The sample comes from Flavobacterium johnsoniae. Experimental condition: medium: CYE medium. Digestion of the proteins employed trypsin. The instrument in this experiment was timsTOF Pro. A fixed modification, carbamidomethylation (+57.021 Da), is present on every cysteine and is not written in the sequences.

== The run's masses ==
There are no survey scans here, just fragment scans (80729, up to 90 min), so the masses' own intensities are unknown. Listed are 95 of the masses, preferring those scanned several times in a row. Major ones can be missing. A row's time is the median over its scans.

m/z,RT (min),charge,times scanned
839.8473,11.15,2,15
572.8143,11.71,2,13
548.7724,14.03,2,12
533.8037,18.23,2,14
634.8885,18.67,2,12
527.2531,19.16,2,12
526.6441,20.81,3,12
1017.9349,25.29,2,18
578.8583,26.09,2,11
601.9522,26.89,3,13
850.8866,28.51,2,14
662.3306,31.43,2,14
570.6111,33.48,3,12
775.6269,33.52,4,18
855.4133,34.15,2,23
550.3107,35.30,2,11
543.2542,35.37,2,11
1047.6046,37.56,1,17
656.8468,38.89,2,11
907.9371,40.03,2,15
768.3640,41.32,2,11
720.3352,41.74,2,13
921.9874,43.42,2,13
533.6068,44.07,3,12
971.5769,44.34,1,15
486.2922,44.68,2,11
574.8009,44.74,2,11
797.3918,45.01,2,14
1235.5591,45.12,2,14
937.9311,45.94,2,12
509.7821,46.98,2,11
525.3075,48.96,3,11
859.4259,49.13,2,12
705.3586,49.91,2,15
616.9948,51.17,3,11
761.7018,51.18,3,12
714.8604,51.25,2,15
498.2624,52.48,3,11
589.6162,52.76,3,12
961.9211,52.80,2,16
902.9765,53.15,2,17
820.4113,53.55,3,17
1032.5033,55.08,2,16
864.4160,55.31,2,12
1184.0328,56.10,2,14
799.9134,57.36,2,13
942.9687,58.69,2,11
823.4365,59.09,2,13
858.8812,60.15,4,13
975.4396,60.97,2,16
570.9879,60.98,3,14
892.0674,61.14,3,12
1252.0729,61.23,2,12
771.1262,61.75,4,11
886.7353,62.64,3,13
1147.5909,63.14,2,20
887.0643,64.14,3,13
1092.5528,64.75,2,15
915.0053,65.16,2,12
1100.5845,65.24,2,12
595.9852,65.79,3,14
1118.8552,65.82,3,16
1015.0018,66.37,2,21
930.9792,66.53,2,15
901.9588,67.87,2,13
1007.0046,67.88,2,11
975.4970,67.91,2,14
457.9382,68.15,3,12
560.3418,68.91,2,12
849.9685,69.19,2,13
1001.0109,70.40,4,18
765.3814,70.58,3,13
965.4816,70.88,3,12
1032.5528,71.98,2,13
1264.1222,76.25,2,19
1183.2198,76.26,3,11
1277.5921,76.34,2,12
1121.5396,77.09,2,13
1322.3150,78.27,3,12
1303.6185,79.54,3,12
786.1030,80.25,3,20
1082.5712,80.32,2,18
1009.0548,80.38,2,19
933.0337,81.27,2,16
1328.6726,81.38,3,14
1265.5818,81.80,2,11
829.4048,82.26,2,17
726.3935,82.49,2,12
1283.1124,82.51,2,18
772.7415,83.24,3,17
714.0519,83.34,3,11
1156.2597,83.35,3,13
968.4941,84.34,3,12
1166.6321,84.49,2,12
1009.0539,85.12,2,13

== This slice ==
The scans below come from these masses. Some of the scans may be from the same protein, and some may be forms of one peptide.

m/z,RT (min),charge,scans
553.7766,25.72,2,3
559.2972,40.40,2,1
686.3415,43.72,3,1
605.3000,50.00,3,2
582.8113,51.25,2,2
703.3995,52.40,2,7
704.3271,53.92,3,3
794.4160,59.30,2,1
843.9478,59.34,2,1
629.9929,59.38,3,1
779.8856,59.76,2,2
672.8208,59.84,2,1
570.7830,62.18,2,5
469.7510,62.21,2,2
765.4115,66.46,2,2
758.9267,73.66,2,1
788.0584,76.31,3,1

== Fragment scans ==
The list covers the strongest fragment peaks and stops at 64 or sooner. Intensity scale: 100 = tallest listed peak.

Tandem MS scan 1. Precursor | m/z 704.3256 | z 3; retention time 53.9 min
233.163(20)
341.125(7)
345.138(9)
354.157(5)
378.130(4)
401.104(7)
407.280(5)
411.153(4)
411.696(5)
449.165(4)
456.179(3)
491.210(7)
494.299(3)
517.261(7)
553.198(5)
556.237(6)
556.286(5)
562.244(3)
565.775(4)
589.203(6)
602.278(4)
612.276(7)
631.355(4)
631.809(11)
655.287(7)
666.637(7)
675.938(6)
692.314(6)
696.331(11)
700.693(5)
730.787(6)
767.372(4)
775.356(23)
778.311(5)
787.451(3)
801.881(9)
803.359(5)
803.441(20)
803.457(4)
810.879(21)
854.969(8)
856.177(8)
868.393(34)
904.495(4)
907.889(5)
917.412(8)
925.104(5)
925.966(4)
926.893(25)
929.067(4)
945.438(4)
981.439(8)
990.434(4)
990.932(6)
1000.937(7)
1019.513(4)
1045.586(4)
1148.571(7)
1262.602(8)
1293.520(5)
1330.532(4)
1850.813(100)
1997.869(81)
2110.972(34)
Sequence: IFDDAGTENQ(+0.98)DTTAHSFLK
Confidence: moderate
Next best: IFDDAGTEN(+0.98)QDTTAHSFLK [very low]
Too few site-determining ions to place the modification firmly.
Peak labels (first sequence): {"y17": 1850.813, "y18": 1997.869, "y16++": 868.393, "y14++": 775.356, "y15++": 810.879, "y7": 803.441, "a2": 233.163, "y12++": 696.331, "y11++": 631.809, "y15-H2O++": 801.881, "int(TEN)": 345.138, "y11": 1262.602, "y10": 1148.571, "b4": 491.210, "y18-NH3++": 990.932, "int(FDD)": 378.130, "y9": 1019.513, "y5": 631.355, "int(FDDA)": 449.165, "y18-H2O++": 990.434, "y10-H2O++": 565.775, "y8": 904.495, "b5": 562.244, "y4": 494.299}

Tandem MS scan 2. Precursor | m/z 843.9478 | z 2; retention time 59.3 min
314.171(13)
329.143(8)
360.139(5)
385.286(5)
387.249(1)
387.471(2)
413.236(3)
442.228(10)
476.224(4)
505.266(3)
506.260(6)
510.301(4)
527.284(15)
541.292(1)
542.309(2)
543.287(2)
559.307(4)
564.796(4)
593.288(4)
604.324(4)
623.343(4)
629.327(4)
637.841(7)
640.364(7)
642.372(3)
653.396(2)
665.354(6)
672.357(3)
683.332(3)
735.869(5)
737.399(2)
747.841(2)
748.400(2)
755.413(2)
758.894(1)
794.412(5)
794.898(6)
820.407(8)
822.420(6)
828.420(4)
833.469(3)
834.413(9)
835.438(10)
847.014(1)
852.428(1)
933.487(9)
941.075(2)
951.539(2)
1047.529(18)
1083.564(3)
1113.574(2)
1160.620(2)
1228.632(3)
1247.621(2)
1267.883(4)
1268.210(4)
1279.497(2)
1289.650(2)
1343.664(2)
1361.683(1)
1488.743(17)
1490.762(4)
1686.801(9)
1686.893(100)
Sequence: VVDVNINLTDVKDDK
Confidence: very high
Peak labels: {"p": 1686.893, "y9": 1047.529, "y13": 1488.743, "b5": 527.284, "b3": 314.171, "p-NH3++": 835.438, "int(DVNI)": 442.228, "y8": 933.487, "y7": 820.407, "int(DVN)": 329.143, "y11++": 637.841, "b6": 640.364, "y3-NH3": 360.139, "y13-H2O++": 735.869, "y14++": 794.412, "y5": 604.324, "y11-NH3++": 629.327, "b6-NH3": 623.343, "b10": 1083.564, "b4": 413.236, "y4": 505.266, "y10": 1160.620}

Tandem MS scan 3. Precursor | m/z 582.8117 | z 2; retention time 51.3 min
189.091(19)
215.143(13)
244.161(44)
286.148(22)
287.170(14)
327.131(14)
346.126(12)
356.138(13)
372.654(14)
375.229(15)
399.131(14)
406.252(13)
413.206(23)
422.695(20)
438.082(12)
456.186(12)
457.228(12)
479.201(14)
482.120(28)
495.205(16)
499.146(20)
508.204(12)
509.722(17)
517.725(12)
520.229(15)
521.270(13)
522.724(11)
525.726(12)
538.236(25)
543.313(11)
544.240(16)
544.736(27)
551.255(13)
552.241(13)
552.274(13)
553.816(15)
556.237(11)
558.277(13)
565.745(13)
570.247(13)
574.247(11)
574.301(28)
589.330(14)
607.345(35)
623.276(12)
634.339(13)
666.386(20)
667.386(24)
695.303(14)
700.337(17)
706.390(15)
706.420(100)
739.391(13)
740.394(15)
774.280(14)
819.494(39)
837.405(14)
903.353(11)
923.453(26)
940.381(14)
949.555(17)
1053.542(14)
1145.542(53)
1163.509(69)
Sequence: TDEIVYSIPK
Confidence: high
Peak labels: {"y6": 706.420, "y2": 244.161, "y7": 819.494, "y5": 607.345, "p-NH3++": 574.301, "y5-H2O": 589.330, "b5": 558.277, "int(DEIV)": 457.228, "b3": 346.126}

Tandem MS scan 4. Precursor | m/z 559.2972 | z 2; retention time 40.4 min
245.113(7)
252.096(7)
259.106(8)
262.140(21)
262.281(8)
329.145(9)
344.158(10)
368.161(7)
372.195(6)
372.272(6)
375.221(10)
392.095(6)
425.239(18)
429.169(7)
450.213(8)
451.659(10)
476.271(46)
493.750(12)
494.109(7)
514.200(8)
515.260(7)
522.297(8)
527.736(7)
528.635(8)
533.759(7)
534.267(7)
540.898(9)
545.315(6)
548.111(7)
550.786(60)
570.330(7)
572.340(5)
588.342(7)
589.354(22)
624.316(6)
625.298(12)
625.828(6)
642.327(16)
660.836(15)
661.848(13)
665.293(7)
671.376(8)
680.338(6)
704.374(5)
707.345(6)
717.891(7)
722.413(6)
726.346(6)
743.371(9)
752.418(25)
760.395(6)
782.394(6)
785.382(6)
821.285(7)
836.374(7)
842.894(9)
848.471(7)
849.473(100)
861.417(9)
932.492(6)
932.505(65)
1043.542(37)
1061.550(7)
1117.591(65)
Sequence: GQT(-18.01)PYITIDK
Confidence: high
Peak labels: {"y7": 849.473, "y8": 932.505, "p": 1117.591, "p-NH3++": 550.786, "y4": 476.271, "y9-NH3": 1043.542, "y6": 752.418, "y5": 589.354, "y2": 262.140, "y7++": 425.239, "b6": 642.327, "b6-NH3": 625.298, "y3": 375.221, "int(T(-18.01)PY)": 344.158, "b7": 743.371, "int(PYITI)": 588.342, "y2-NH3": 245.113, "b3-NH3": 252.096, "b6-H2O": 624.316, "b7-NH3": 726.346}

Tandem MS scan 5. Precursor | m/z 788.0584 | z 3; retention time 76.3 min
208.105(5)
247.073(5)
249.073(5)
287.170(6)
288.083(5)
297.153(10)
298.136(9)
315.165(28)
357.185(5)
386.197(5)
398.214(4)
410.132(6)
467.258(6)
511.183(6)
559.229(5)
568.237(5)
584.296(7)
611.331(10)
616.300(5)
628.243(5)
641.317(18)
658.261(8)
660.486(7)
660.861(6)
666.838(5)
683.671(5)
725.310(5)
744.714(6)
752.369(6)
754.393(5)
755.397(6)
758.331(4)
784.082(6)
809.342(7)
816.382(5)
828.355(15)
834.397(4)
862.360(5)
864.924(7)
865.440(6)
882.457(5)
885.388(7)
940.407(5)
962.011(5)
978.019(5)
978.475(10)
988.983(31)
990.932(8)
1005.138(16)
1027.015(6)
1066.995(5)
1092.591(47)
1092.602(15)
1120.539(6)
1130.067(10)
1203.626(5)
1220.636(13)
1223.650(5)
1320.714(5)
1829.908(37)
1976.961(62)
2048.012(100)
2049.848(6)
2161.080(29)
Sequence: NSLAFTDMYVQPLQLGWHNK
Confidence: very high
Peak labels: {"y17": 2048.012, "y16": 1976.961, "y9": 1092.591, "y15": 1829.908, "y16++": 988.983, "y18": 2161.080, "b3": 315.165, "y5": 641.317, "y10": 1220.636, "b3-H2O": 297.153, "b3-NH3": 298.136, "y4": 584.296, "y14++": 864.924, "a3": 287.170, "int(TDMY)": 511.183, "int(QPLQ)": 467.258, "y7-NH3": 865.440, "int(DM)": 247.073, "y6": 754.393, "y7": 882.457, "b4": 386.197, "y10-NH3": 1203.626, "b6-H2O": 616.300, "b8-H2O": 862.360, "y3": 398.214}

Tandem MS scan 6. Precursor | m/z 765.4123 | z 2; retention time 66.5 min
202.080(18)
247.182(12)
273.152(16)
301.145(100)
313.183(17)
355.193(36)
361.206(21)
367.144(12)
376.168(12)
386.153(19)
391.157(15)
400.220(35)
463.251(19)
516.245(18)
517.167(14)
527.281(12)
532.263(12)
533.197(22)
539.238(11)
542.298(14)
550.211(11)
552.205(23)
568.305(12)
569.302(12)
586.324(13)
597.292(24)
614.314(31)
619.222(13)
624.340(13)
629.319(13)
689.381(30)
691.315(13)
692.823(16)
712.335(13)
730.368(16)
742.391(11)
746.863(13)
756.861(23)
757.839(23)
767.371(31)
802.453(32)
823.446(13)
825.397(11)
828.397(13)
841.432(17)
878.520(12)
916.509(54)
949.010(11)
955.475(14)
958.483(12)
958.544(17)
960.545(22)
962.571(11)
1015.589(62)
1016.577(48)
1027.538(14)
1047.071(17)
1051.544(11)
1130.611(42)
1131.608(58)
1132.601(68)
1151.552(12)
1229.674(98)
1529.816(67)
Sequence: SNVVDVNINLTDVK
Confidence: very high
Peak labels: {"b3": 301.145, "y11": 1229.674, "y10 2nd isotope": 1132.601, "p": 1529.816, "y9": 1015.589, "y10 isotope": 1131.608, "y8": 916.509, "y10": 1130.611, "b4": 400.220, "y7": 802.453, "b6": 614.314, "y6": 689.381, "b6-NH3": 597.292, "y3": 361.206, "b2": 202.080, "b8": 841.432, "a3": 273.152, "b9": 955.475, "b8-H2O": 823.446, "b10-NH3": 1051.544}

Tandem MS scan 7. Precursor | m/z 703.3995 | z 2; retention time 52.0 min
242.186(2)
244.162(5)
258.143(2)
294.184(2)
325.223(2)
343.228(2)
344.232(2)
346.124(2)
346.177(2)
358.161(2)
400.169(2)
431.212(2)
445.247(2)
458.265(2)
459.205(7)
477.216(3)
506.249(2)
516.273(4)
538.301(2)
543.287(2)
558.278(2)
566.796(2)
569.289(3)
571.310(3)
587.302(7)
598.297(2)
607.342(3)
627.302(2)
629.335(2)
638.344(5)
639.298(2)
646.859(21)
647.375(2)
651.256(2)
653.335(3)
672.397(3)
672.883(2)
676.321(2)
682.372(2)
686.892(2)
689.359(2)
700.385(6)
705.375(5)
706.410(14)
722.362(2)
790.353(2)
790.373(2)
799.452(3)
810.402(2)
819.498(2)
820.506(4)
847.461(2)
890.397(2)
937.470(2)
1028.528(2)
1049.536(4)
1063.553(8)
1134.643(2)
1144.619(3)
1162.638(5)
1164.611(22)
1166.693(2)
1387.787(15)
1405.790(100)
Against scan 3, the neutral mass is about 241.18 Da heavier. Shared peaks include that scan's y2, y5, y6 and y7. Moved by the same mass: scan 3's b3 to 587.302 (b5 here), b5 to 799.452 (b7 here).
Sequence: IKTDEIVYSIPK
Confidence: very high
Peak labels: {"p": 1405.790, "y10": 1164.611, "y11++": 646.859, "y6": 706.410, "y9": 1063.553, "b5": 587.302, "int(TDEI)": 459.205, "b6": 700.385, "b10": 1162.638, "y2": 244.162, "y11-NH3++": 638.344, "b9": 1049.536, "b9-H2O++": 516.273, "b10-H2O": 1144.619, "y5": 607.342, "b7": 799.452, "b5-H2O": 569.289, "b4": 458.265, "b3-H2O": 325.223, "int(DEI)": 358.161, "b3": 343.228, "int(TDE)": 346.124, "b6-H2O": 682.372, "y7": 819.498, "b2": 242.186, "a10": 1134.643}

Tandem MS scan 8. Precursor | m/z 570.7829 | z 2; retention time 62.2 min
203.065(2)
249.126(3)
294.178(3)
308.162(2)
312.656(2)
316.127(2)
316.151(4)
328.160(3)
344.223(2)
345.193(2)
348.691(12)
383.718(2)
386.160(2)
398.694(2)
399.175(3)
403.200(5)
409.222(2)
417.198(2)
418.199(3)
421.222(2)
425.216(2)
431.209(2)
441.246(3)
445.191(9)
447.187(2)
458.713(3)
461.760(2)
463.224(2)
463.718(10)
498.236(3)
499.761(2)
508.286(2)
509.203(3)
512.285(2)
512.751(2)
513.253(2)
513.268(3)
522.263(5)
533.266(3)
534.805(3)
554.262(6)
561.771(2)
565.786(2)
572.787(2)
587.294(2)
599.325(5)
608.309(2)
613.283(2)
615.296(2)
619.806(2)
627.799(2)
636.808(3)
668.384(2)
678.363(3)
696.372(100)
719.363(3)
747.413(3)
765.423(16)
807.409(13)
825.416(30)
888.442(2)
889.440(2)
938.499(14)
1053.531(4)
Sequence: SDIEPSAFFK
Confidence: very high
Peak labels: {"y6": 696.372, "y7": 825.416, "y8": 938.499, "y7-H2O": 807.409, "y6++": 348.691, "b4": 445.191, "int(PSAF)": 403.200, "y5": 599.325, "b3": 316.151, "y9": 1053.531, "y3": 441.246, "y6-H2O": 678.363, "y2": 294.178, "y4": 512.285, "b2": 203.065, "a4": 417.198, "p-H2O++": 561.771}

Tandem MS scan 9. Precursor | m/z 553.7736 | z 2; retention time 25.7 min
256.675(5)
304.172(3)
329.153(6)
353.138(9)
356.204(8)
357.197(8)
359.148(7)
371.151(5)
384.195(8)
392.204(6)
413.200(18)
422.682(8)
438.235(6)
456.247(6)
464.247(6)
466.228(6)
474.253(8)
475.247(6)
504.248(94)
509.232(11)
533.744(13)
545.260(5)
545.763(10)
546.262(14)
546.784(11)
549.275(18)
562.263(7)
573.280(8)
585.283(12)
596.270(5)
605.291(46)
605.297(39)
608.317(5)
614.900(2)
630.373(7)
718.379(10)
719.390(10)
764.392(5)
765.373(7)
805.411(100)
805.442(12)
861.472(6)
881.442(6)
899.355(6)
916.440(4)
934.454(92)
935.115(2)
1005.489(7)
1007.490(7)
Sequence: TAESITPEMK
Confidence: very high
Peak labels: {"y7": 805.411, "y4": 504.248, "y8": 934.454, "y5": 605.297, "b6-H2O": 585.283, "y6": 718.379, "y9": 1005.489, "p-NH3++": 545.260, "y8-H2O": 916.440}

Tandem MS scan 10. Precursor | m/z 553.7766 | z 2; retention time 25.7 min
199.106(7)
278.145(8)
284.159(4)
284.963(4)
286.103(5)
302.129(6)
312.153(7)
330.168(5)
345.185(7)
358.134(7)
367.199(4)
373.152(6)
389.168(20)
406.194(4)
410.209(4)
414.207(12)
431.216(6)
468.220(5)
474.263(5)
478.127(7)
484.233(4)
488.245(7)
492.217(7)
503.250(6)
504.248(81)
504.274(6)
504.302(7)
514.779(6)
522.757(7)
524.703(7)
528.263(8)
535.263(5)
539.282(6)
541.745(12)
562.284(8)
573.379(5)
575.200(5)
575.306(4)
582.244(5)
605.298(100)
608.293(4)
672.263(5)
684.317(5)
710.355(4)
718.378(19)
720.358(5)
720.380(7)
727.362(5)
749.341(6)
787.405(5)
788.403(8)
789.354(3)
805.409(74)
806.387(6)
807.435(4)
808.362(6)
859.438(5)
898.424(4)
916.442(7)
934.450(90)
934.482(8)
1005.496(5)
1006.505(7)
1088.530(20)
The same precursor as scan 9 and at about the same time. Shared peaks include scan 9's y4, y5, y6, y7, y8 and y9.
Sequence: TAESITPEMK
Confidence: very high
Peak labels: {"y5": 605.298, "y8": 934.450, "y4": 504.248, "y7": 805.409, "b4": 389.168, "y6": 718.378, "y8-H2O": 916.442, "int(TP)": 199.106, "int(ESI-H2O)": 312.153, "y9++": 503.250, "b3": 302.129, "int(ESIT)": 431.216, "y7-H2O": 787.405, "int(ESI)": 330.168, "y9": 1005.496, "b5-H2O": 484.233}

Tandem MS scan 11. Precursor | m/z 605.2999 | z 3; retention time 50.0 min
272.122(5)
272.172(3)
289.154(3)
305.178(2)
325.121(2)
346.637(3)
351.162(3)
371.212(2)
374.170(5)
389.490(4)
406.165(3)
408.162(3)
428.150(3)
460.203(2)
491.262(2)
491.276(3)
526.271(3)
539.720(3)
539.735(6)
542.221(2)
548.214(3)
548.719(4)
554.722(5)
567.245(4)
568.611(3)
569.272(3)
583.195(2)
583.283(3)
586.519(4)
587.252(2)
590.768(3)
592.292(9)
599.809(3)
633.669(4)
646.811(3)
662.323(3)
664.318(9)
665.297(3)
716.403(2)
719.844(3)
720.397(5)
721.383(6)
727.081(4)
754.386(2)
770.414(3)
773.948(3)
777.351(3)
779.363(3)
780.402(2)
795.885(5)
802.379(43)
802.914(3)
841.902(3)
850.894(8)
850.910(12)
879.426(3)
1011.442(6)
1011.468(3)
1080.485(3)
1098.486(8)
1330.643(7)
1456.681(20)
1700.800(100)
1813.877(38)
Sequence: LPFEETETFKATDASK
Confidence: very high
Peak labels: {"y15": 1700.800, "y14++": 802.379, "p": 1813.877, "y13": 1456.681, "y15++": 850.910, "y6": 592.292, "y12++": 664.318, "int(PFE)": 374.170, "y7": 720.397, "y13-H2O++": 719.844, "y15-H2O++": 841.902, "y11++": 599.809, "y3": 305.178}

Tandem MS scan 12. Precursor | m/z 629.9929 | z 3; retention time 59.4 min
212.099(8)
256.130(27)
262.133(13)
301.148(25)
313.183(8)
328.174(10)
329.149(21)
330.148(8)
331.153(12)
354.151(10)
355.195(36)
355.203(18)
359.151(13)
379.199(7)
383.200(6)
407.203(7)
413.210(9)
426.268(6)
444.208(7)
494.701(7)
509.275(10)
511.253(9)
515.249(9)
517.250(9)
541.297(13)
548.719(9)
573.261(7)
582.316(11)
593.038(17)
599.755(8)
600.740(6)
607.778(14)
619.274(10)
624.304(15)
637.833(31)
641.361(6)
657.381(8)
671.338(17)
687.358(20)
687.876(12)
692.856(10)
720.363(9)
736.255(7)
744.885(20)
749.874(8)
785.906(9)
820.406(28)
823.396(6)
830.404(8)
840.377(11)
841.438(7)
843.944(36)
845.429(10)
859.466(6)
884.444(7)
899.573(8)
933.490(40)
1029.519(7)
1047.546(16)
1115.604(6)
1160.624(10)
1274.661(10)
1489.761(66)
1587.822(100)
Compared with scan 2, the neutral mass is about 201.08 Da heavier. The peaks in common include scan 2's y7, y8, y9, y10 and y11++. Moved by the same mass: scan 2's b3 to 515.249 (b5 here), b6 to 841.438 (b8 here).
Sequence: SNVVDVNINLTDVKDDK
Confidence: very high
Peak labels: {"y14": 1587.822, "y8": 933.490, "y15++": 843.944, "y11++": 637.833, "y7": 820.406, "b3": 301.148, "y12++": 687.358, "y13++": 744.885, "y9": 1047.546, "y3-H2O": 359.151, "y11": 1274.661, "y10": 1160.624, "y14-NH3++": 785.906, "b5": 515.249, "b8": 841.438, "int(NLTD)": 444.208, "y9-H2O": 1029.519, "b4-NH3": 383.200}

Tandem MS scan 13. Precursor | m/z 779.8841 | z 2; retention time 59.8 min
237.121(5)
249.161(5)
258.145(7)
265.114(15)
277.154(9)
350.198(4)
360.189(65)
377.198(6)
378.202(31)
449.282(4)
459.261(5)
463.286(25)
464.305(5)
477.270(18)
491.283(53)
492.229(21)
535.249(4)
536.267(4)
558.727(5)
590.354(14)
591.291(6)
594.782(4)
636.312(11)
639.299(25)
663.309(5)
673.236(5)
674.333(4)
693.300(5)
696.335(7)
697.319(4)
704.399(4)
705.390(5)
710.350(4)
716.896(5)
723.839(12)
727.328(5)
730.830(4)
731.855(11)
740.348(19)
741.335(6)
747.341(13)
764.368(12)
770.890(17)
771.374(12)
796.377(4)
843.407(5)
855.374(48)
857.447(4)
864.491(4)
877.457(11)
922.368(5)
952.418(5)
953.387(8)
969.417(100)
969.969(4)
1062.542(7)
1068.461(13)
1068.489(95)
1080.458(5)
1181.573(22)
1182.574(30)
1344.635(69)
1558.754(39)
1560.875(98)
Sequence: ITYLVNDTFDTEK
Confidence: very high
Peak labels: {"y8": 969.417, "y9": 1068.489, "y11": 1344.635, "b3-H2O": 360.189, "b4": 491.283, "y7": 855.374, "b3": 378.202, "b10": 1182.574, "y5": 639.299, "y10": 1181.573, "y4": 492.229, "y6": 740.348, "int(TYLV)": 477.270, "p-H2O++": 770.890, "b5": 590.354, "p-NH3++": 771.374, "int(YL)": 277.154, "y2-H2O": 258.145, "y3": 377.198, "y10++": 591.291, "int(YL-CO)": 249.161, "b6": 704.399}

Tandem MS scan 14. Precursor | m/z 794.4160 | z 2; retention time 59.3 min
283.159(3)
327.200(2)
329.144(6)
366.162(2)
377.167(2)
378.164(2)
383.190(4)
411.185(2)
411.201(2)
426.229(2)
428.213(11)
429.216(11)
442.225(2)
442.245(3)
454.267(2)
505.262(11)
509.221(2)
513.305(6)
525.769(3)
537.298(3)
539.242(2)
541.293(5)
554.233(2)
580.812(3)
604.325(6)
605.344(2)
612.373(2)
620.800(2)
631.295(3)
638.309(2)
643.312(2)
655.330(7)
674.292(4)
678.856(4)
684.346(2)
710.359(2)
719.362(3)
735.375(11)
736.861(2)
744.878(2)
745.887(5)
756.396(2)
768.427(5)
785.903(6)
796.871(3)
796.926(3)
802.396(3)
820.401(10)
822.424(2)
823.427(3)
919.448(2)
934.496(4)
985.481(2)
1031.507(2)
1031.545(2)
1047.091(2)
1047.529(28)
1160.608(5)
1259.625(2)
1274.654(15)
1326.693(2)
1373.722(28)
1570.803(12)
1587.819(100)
Compared with scan 2, the neutral mass is about 99.06 Da lighter. Shared peaks include that scan's y4, y5, y7, y9 and y10. Moved by the same mass, divided by the ion's charge: scan 2's b5 to 428.213 (b4 here), b6 to 541.293 (b5 here), y14++ to 744.878 (y13++ here).
Sequence: VDVNINLTDVKDDK
Confidence: very high
Peak labels: {"p": 1587.819, "y9": 1047.529, "y12": 1373.722, "y11": 1274.654, "y4": 505.262, "b4": 428.213, "y7": 820.401, "b6": 655.330, "a5": 513.305, "p-NH3++": 785.903, "int(DVN)": 329.144, "y5": 604.325, "y10": 1160.608, "b7": 768.427, "b5": 541.293, "y12-NH3++": 678.856, "y10++": 580.812, "y7-H2O": 802.396, "y6": 719.362, "b6-NH3": 638.309, "int(DVNI)": 442.225, "b4-NH3": 411.185, "y13++": 744.878, "int(VNI)": 327.200, "y3": 377.167, "b12": 1326.693}

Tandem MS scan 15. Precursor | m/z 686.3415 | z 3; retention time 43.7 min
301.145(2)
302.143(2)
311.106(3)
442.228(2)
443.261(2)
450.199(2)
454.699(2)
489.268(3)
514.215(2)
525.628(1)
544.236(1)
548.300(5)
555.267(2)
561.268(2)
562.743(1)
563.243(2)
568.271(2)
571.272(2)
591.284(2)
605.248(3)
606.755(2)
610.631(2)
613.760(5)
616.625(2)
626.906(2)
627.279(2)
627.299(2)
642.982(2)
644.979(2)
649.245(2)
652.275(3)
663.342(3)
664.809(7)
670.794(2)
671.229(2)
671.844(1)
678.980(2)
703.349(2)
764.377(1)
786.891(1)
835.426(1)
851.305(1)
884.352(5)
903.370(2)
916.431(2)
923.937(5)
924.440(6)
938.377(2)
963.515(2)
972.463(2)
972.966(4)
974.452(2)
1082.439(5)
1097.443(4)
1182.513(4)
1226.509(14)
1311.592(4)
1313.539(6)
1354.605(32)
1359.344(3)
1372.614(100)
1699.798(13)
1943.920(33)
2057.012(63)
Compared with scan 11, the neutral mass is about 243.12 Da heavier. Moved by the same mass, divided by the ion's charge: scan 11's y3 to 548.300 (y5 here), y7 to 963.515 (y9 here), y13 to 1699.798 (y15 here), y14++ to 923.937 (y16++ here), y15 to 1943.920 (y17 here).
Sequence: LPFEETETFKATDASKDK
Confidence: high
Peak labels: {"p": 2057.012, "y17": 1943.920, "y15": 1699.798, "y16++ isotope": 924.440, "y5": 548.300, "y16++": 923.937, "y17++ isotope": 972.966, "y17++": 972.463, "y9": 963.515, "y7": 764.377}

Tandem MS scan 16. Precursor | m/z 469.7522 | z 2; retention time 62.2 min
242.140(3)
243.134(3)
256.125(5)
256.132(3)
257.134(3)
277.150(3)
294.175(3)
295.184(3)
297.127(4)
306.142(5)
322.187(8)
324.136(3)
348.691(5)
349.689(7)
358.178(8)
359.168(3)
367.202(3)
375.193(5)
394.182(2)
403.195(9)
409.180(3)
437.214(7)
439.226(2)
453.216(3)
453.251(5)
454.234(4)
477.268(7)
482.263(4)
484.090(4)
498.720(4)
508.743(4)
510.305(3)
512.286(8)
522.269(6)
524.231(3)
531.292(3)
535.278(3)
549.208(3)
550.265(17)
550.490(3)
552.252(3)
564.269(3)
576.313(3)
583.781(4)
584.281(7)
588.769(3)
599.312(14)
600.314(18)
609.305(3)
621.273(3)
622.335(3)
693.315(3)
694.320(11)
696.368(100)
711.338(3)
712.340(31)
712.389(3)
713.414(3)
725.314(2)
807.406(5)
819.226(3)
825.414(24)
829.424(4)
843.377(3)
Relative to scan 8, this peptide measures about 202.06 Da lighter. The peaks in common include that scan's y2, y4, y5, y6, y6++ and y7. Moved by the same mass: that scan's b4 to 243.134 (b2 here).
Sequence: IEPSAFFK
Confidence: very high
Peak labels: {"y6": 696.368, "y7": 825.414, "int(PSAFF)": 550.265, "y5": 599.312, "int(PSAF)": 403.195, "y4": 512.286, "y6++": 348.691, "int(SAF)": 306.142, "y7-H2O": 807.406, "int(SAFF)": 453.216, "y2-NH3": 277.150, "y2": 294.175, "b2": 243.134}

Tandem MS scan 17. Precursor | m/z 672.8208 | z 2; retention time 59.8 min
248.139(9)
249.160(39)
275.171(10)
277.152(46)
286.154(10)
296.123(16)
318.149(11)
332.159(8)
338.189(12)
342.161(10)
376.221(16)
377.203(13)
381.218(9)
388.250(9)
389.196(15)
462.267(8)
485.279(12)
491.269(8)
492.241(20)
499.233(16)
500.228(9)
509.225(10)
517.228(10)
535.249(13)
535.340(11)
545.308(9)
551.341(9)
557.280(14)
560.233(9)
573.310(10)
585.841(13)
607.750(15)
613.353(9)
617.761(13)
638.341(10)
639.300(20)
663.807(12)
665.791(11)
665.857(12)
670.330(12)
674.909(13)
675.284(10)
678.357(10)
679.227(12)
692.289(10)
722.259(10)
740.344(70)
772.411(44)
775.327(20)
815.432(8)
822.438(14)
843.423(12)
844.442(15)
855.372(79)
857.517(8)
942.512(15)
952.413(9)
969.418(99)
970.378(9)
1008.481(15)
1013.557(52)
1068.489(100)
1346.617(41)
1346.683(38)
Compared with scan 13, this peptide measures about 214.13 Da lighter. Recurring here: that scan's y3, y5, y6, y7, y8 and y9. Shifted by that mass: that scan's b4 to 277.152 (b2 here), b5 to 376.221 (b3 here).
Sequence: YLVNDTFDTEK
Confidence: very high
Peak labels: {"y9": 1068.489, "y8": 969.418, "y7": 855.372, "y6": 740.344, "b2": 277.152, "a2": 249.160, "y5": 639.300, "b3": 376.221, "y3": 377.203, "p-H2O++": 663.807}

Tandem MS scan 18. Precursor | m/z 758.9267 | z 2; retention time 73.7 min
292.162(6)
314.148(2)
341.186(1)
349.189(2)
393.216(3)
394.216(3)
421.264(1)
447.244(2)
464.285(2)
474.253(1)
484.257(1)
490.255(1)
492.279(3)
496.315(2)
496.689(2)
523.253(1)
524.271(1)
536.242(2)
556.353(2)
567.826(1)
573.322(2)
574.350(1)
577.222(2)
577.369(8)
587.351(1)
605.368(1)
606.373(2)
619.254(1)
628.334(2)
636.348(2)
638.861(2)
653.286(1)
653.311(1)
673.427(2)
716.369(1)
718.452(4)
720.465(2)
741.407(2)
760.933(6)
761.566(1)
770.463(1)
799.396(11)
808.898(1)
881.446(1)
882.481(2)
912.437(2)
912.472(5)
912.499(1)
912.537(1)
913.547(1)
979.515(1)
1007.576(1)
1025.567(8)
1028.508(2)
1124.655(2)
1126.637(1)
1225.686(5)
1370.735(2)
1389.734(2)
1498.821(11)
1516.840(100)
Sequence: KYTVLLYLSSMAK
Confidence: very high
Peak labels: {"p": 1516.840, "y7": 799.396, "a5": 577.369, "y9": 1025.567, "b2": 292.162, "y11": 1225.686, "b6": 718.452, "b4": 492.279, "b3": 393.216, "y6": 636.348, "y10": 1124.655, "b12": 1370.735, "y3": 349.189, "a4": 464.285, "b5-H2O": 587.351, "b5": 605.368, "y5": 523.253, "y8": 912.499, "y9-H2O": 1007.576}

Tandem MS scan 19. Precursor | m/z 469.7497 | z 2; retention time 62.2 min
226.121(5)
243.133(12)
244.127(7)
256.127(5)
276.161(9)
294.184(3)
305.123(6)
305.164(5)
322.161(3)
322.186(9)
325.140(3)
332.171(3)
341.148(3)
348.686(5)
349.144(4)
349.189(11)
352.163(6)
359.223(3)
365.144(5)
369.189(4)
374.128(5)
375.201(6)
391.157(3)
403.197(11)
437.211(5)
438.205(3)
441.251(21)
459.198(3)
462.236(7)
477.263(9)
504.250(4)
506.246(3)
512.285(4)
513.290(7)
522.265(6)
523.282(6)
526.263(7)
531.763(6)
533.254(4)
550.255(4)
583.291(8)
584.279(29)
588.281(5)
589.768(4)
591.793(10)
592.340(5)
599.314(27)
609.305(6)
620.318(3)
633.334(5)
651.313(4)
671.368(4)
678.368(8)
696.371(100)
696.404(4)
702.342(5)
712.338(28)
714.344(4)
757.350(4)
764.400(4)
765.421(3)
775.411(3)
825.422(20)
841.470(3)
The same precursor as scan 16 and at about the same time. The peaks in common include scan 16's b2, y2, y4, y5, y6, y6++ and y7.
Sequence: IEPSAFFK
Confidence: very high
Peak labels: {"y6": 696.371, "y5": 599.314, "y3": 441.251, "y7": 825.422, "b2": 243.133, "int(PSAF)": 403.197, "y6-H2O": 678.368, "int(PSA)": 256.127, "y6++": 348.686, "y4": 512.285, "y2": 294.184}

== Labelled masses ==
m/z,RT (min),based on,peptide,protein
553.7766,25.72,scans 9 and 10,TAESITPEMK,Peptidase family M61 domain protein (A5FHC7)
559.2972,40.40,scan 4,GQT(-18.01)PYITIDK,Peptidase family M61 domain protein (A5FHC7)
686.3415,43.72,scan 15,LPFEETETFKATDASKDK,Peptidase family M61 domain protein (A5FHC7)
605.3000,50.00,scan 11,LPFEETETFKATDASK,Peptidase family M61 domain protein (A5FHC7)
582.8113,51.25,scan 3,TDEIVYSIPK,Peptidase family M61 domain protein (A5FHC7)
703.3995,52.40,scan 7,IKTDEIVYSIPK,Peptidase family M61 domain protein (A5FHC7)
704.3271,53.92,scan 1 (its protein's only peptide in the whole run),IFDDAGTENQ(+0.98)DTTAHSFLK (site uncertain),Uracil phosphoribosyltransferase (A0A1M6PUK5) (rests on one peptide)
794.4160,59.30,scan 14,VDVNINLTDVKDDK,Peptidase family M61 domain protein (A5FHC7)
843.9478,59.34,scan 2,VVDVNINLTDVKDDK,Peptidase family M61 domain protein (A5FHC7)
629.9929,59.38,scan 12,SNVVDVNINLTDVKDDK,Peptidase family M61 domain protein (A5FHC7)
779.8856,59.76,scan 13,ITYLVNDTFDTEK,Peptidase family M61 domain protein (A5FHC7)
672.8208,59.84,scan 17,YLVNDTFDTEK,Peptidase family M61 domain protein (A5FHC7)
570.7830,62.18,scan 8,SDIEPSAFFK,Peptidase family M61 domain protein (A5FHC7)
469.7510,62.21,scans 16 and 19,IEPSAFFK,Peptidase family M61 domain protein (A5FHC7)
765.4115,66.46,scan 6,SNVVDVNINLTDVK,Peptidase family M61 domain protein (A5FHC7)
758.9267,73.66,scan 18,KYTVLLYLSSMAK,Peptidase family M61 domain protein (A5FHC7)
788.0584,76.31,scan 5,NSLAFTDMYVQPLQLGWHNK,Uncharacterized conserved protein (A0A1M6Q3G6)

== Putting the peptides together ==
- Scans 2, 3, 4, 6, 7, 8, 9, 10, 11, 12, 13, 14, 15, 16, 17, 18 and 19: 15 peptides of Peptidase family M61 domain protein (Fjoh_2360, A5FHC7). These scans cover residues 26-42, 52-63, 112-124, 236-245, 263-275, 507-516, 525-534 and 592-609 of its 617 residues.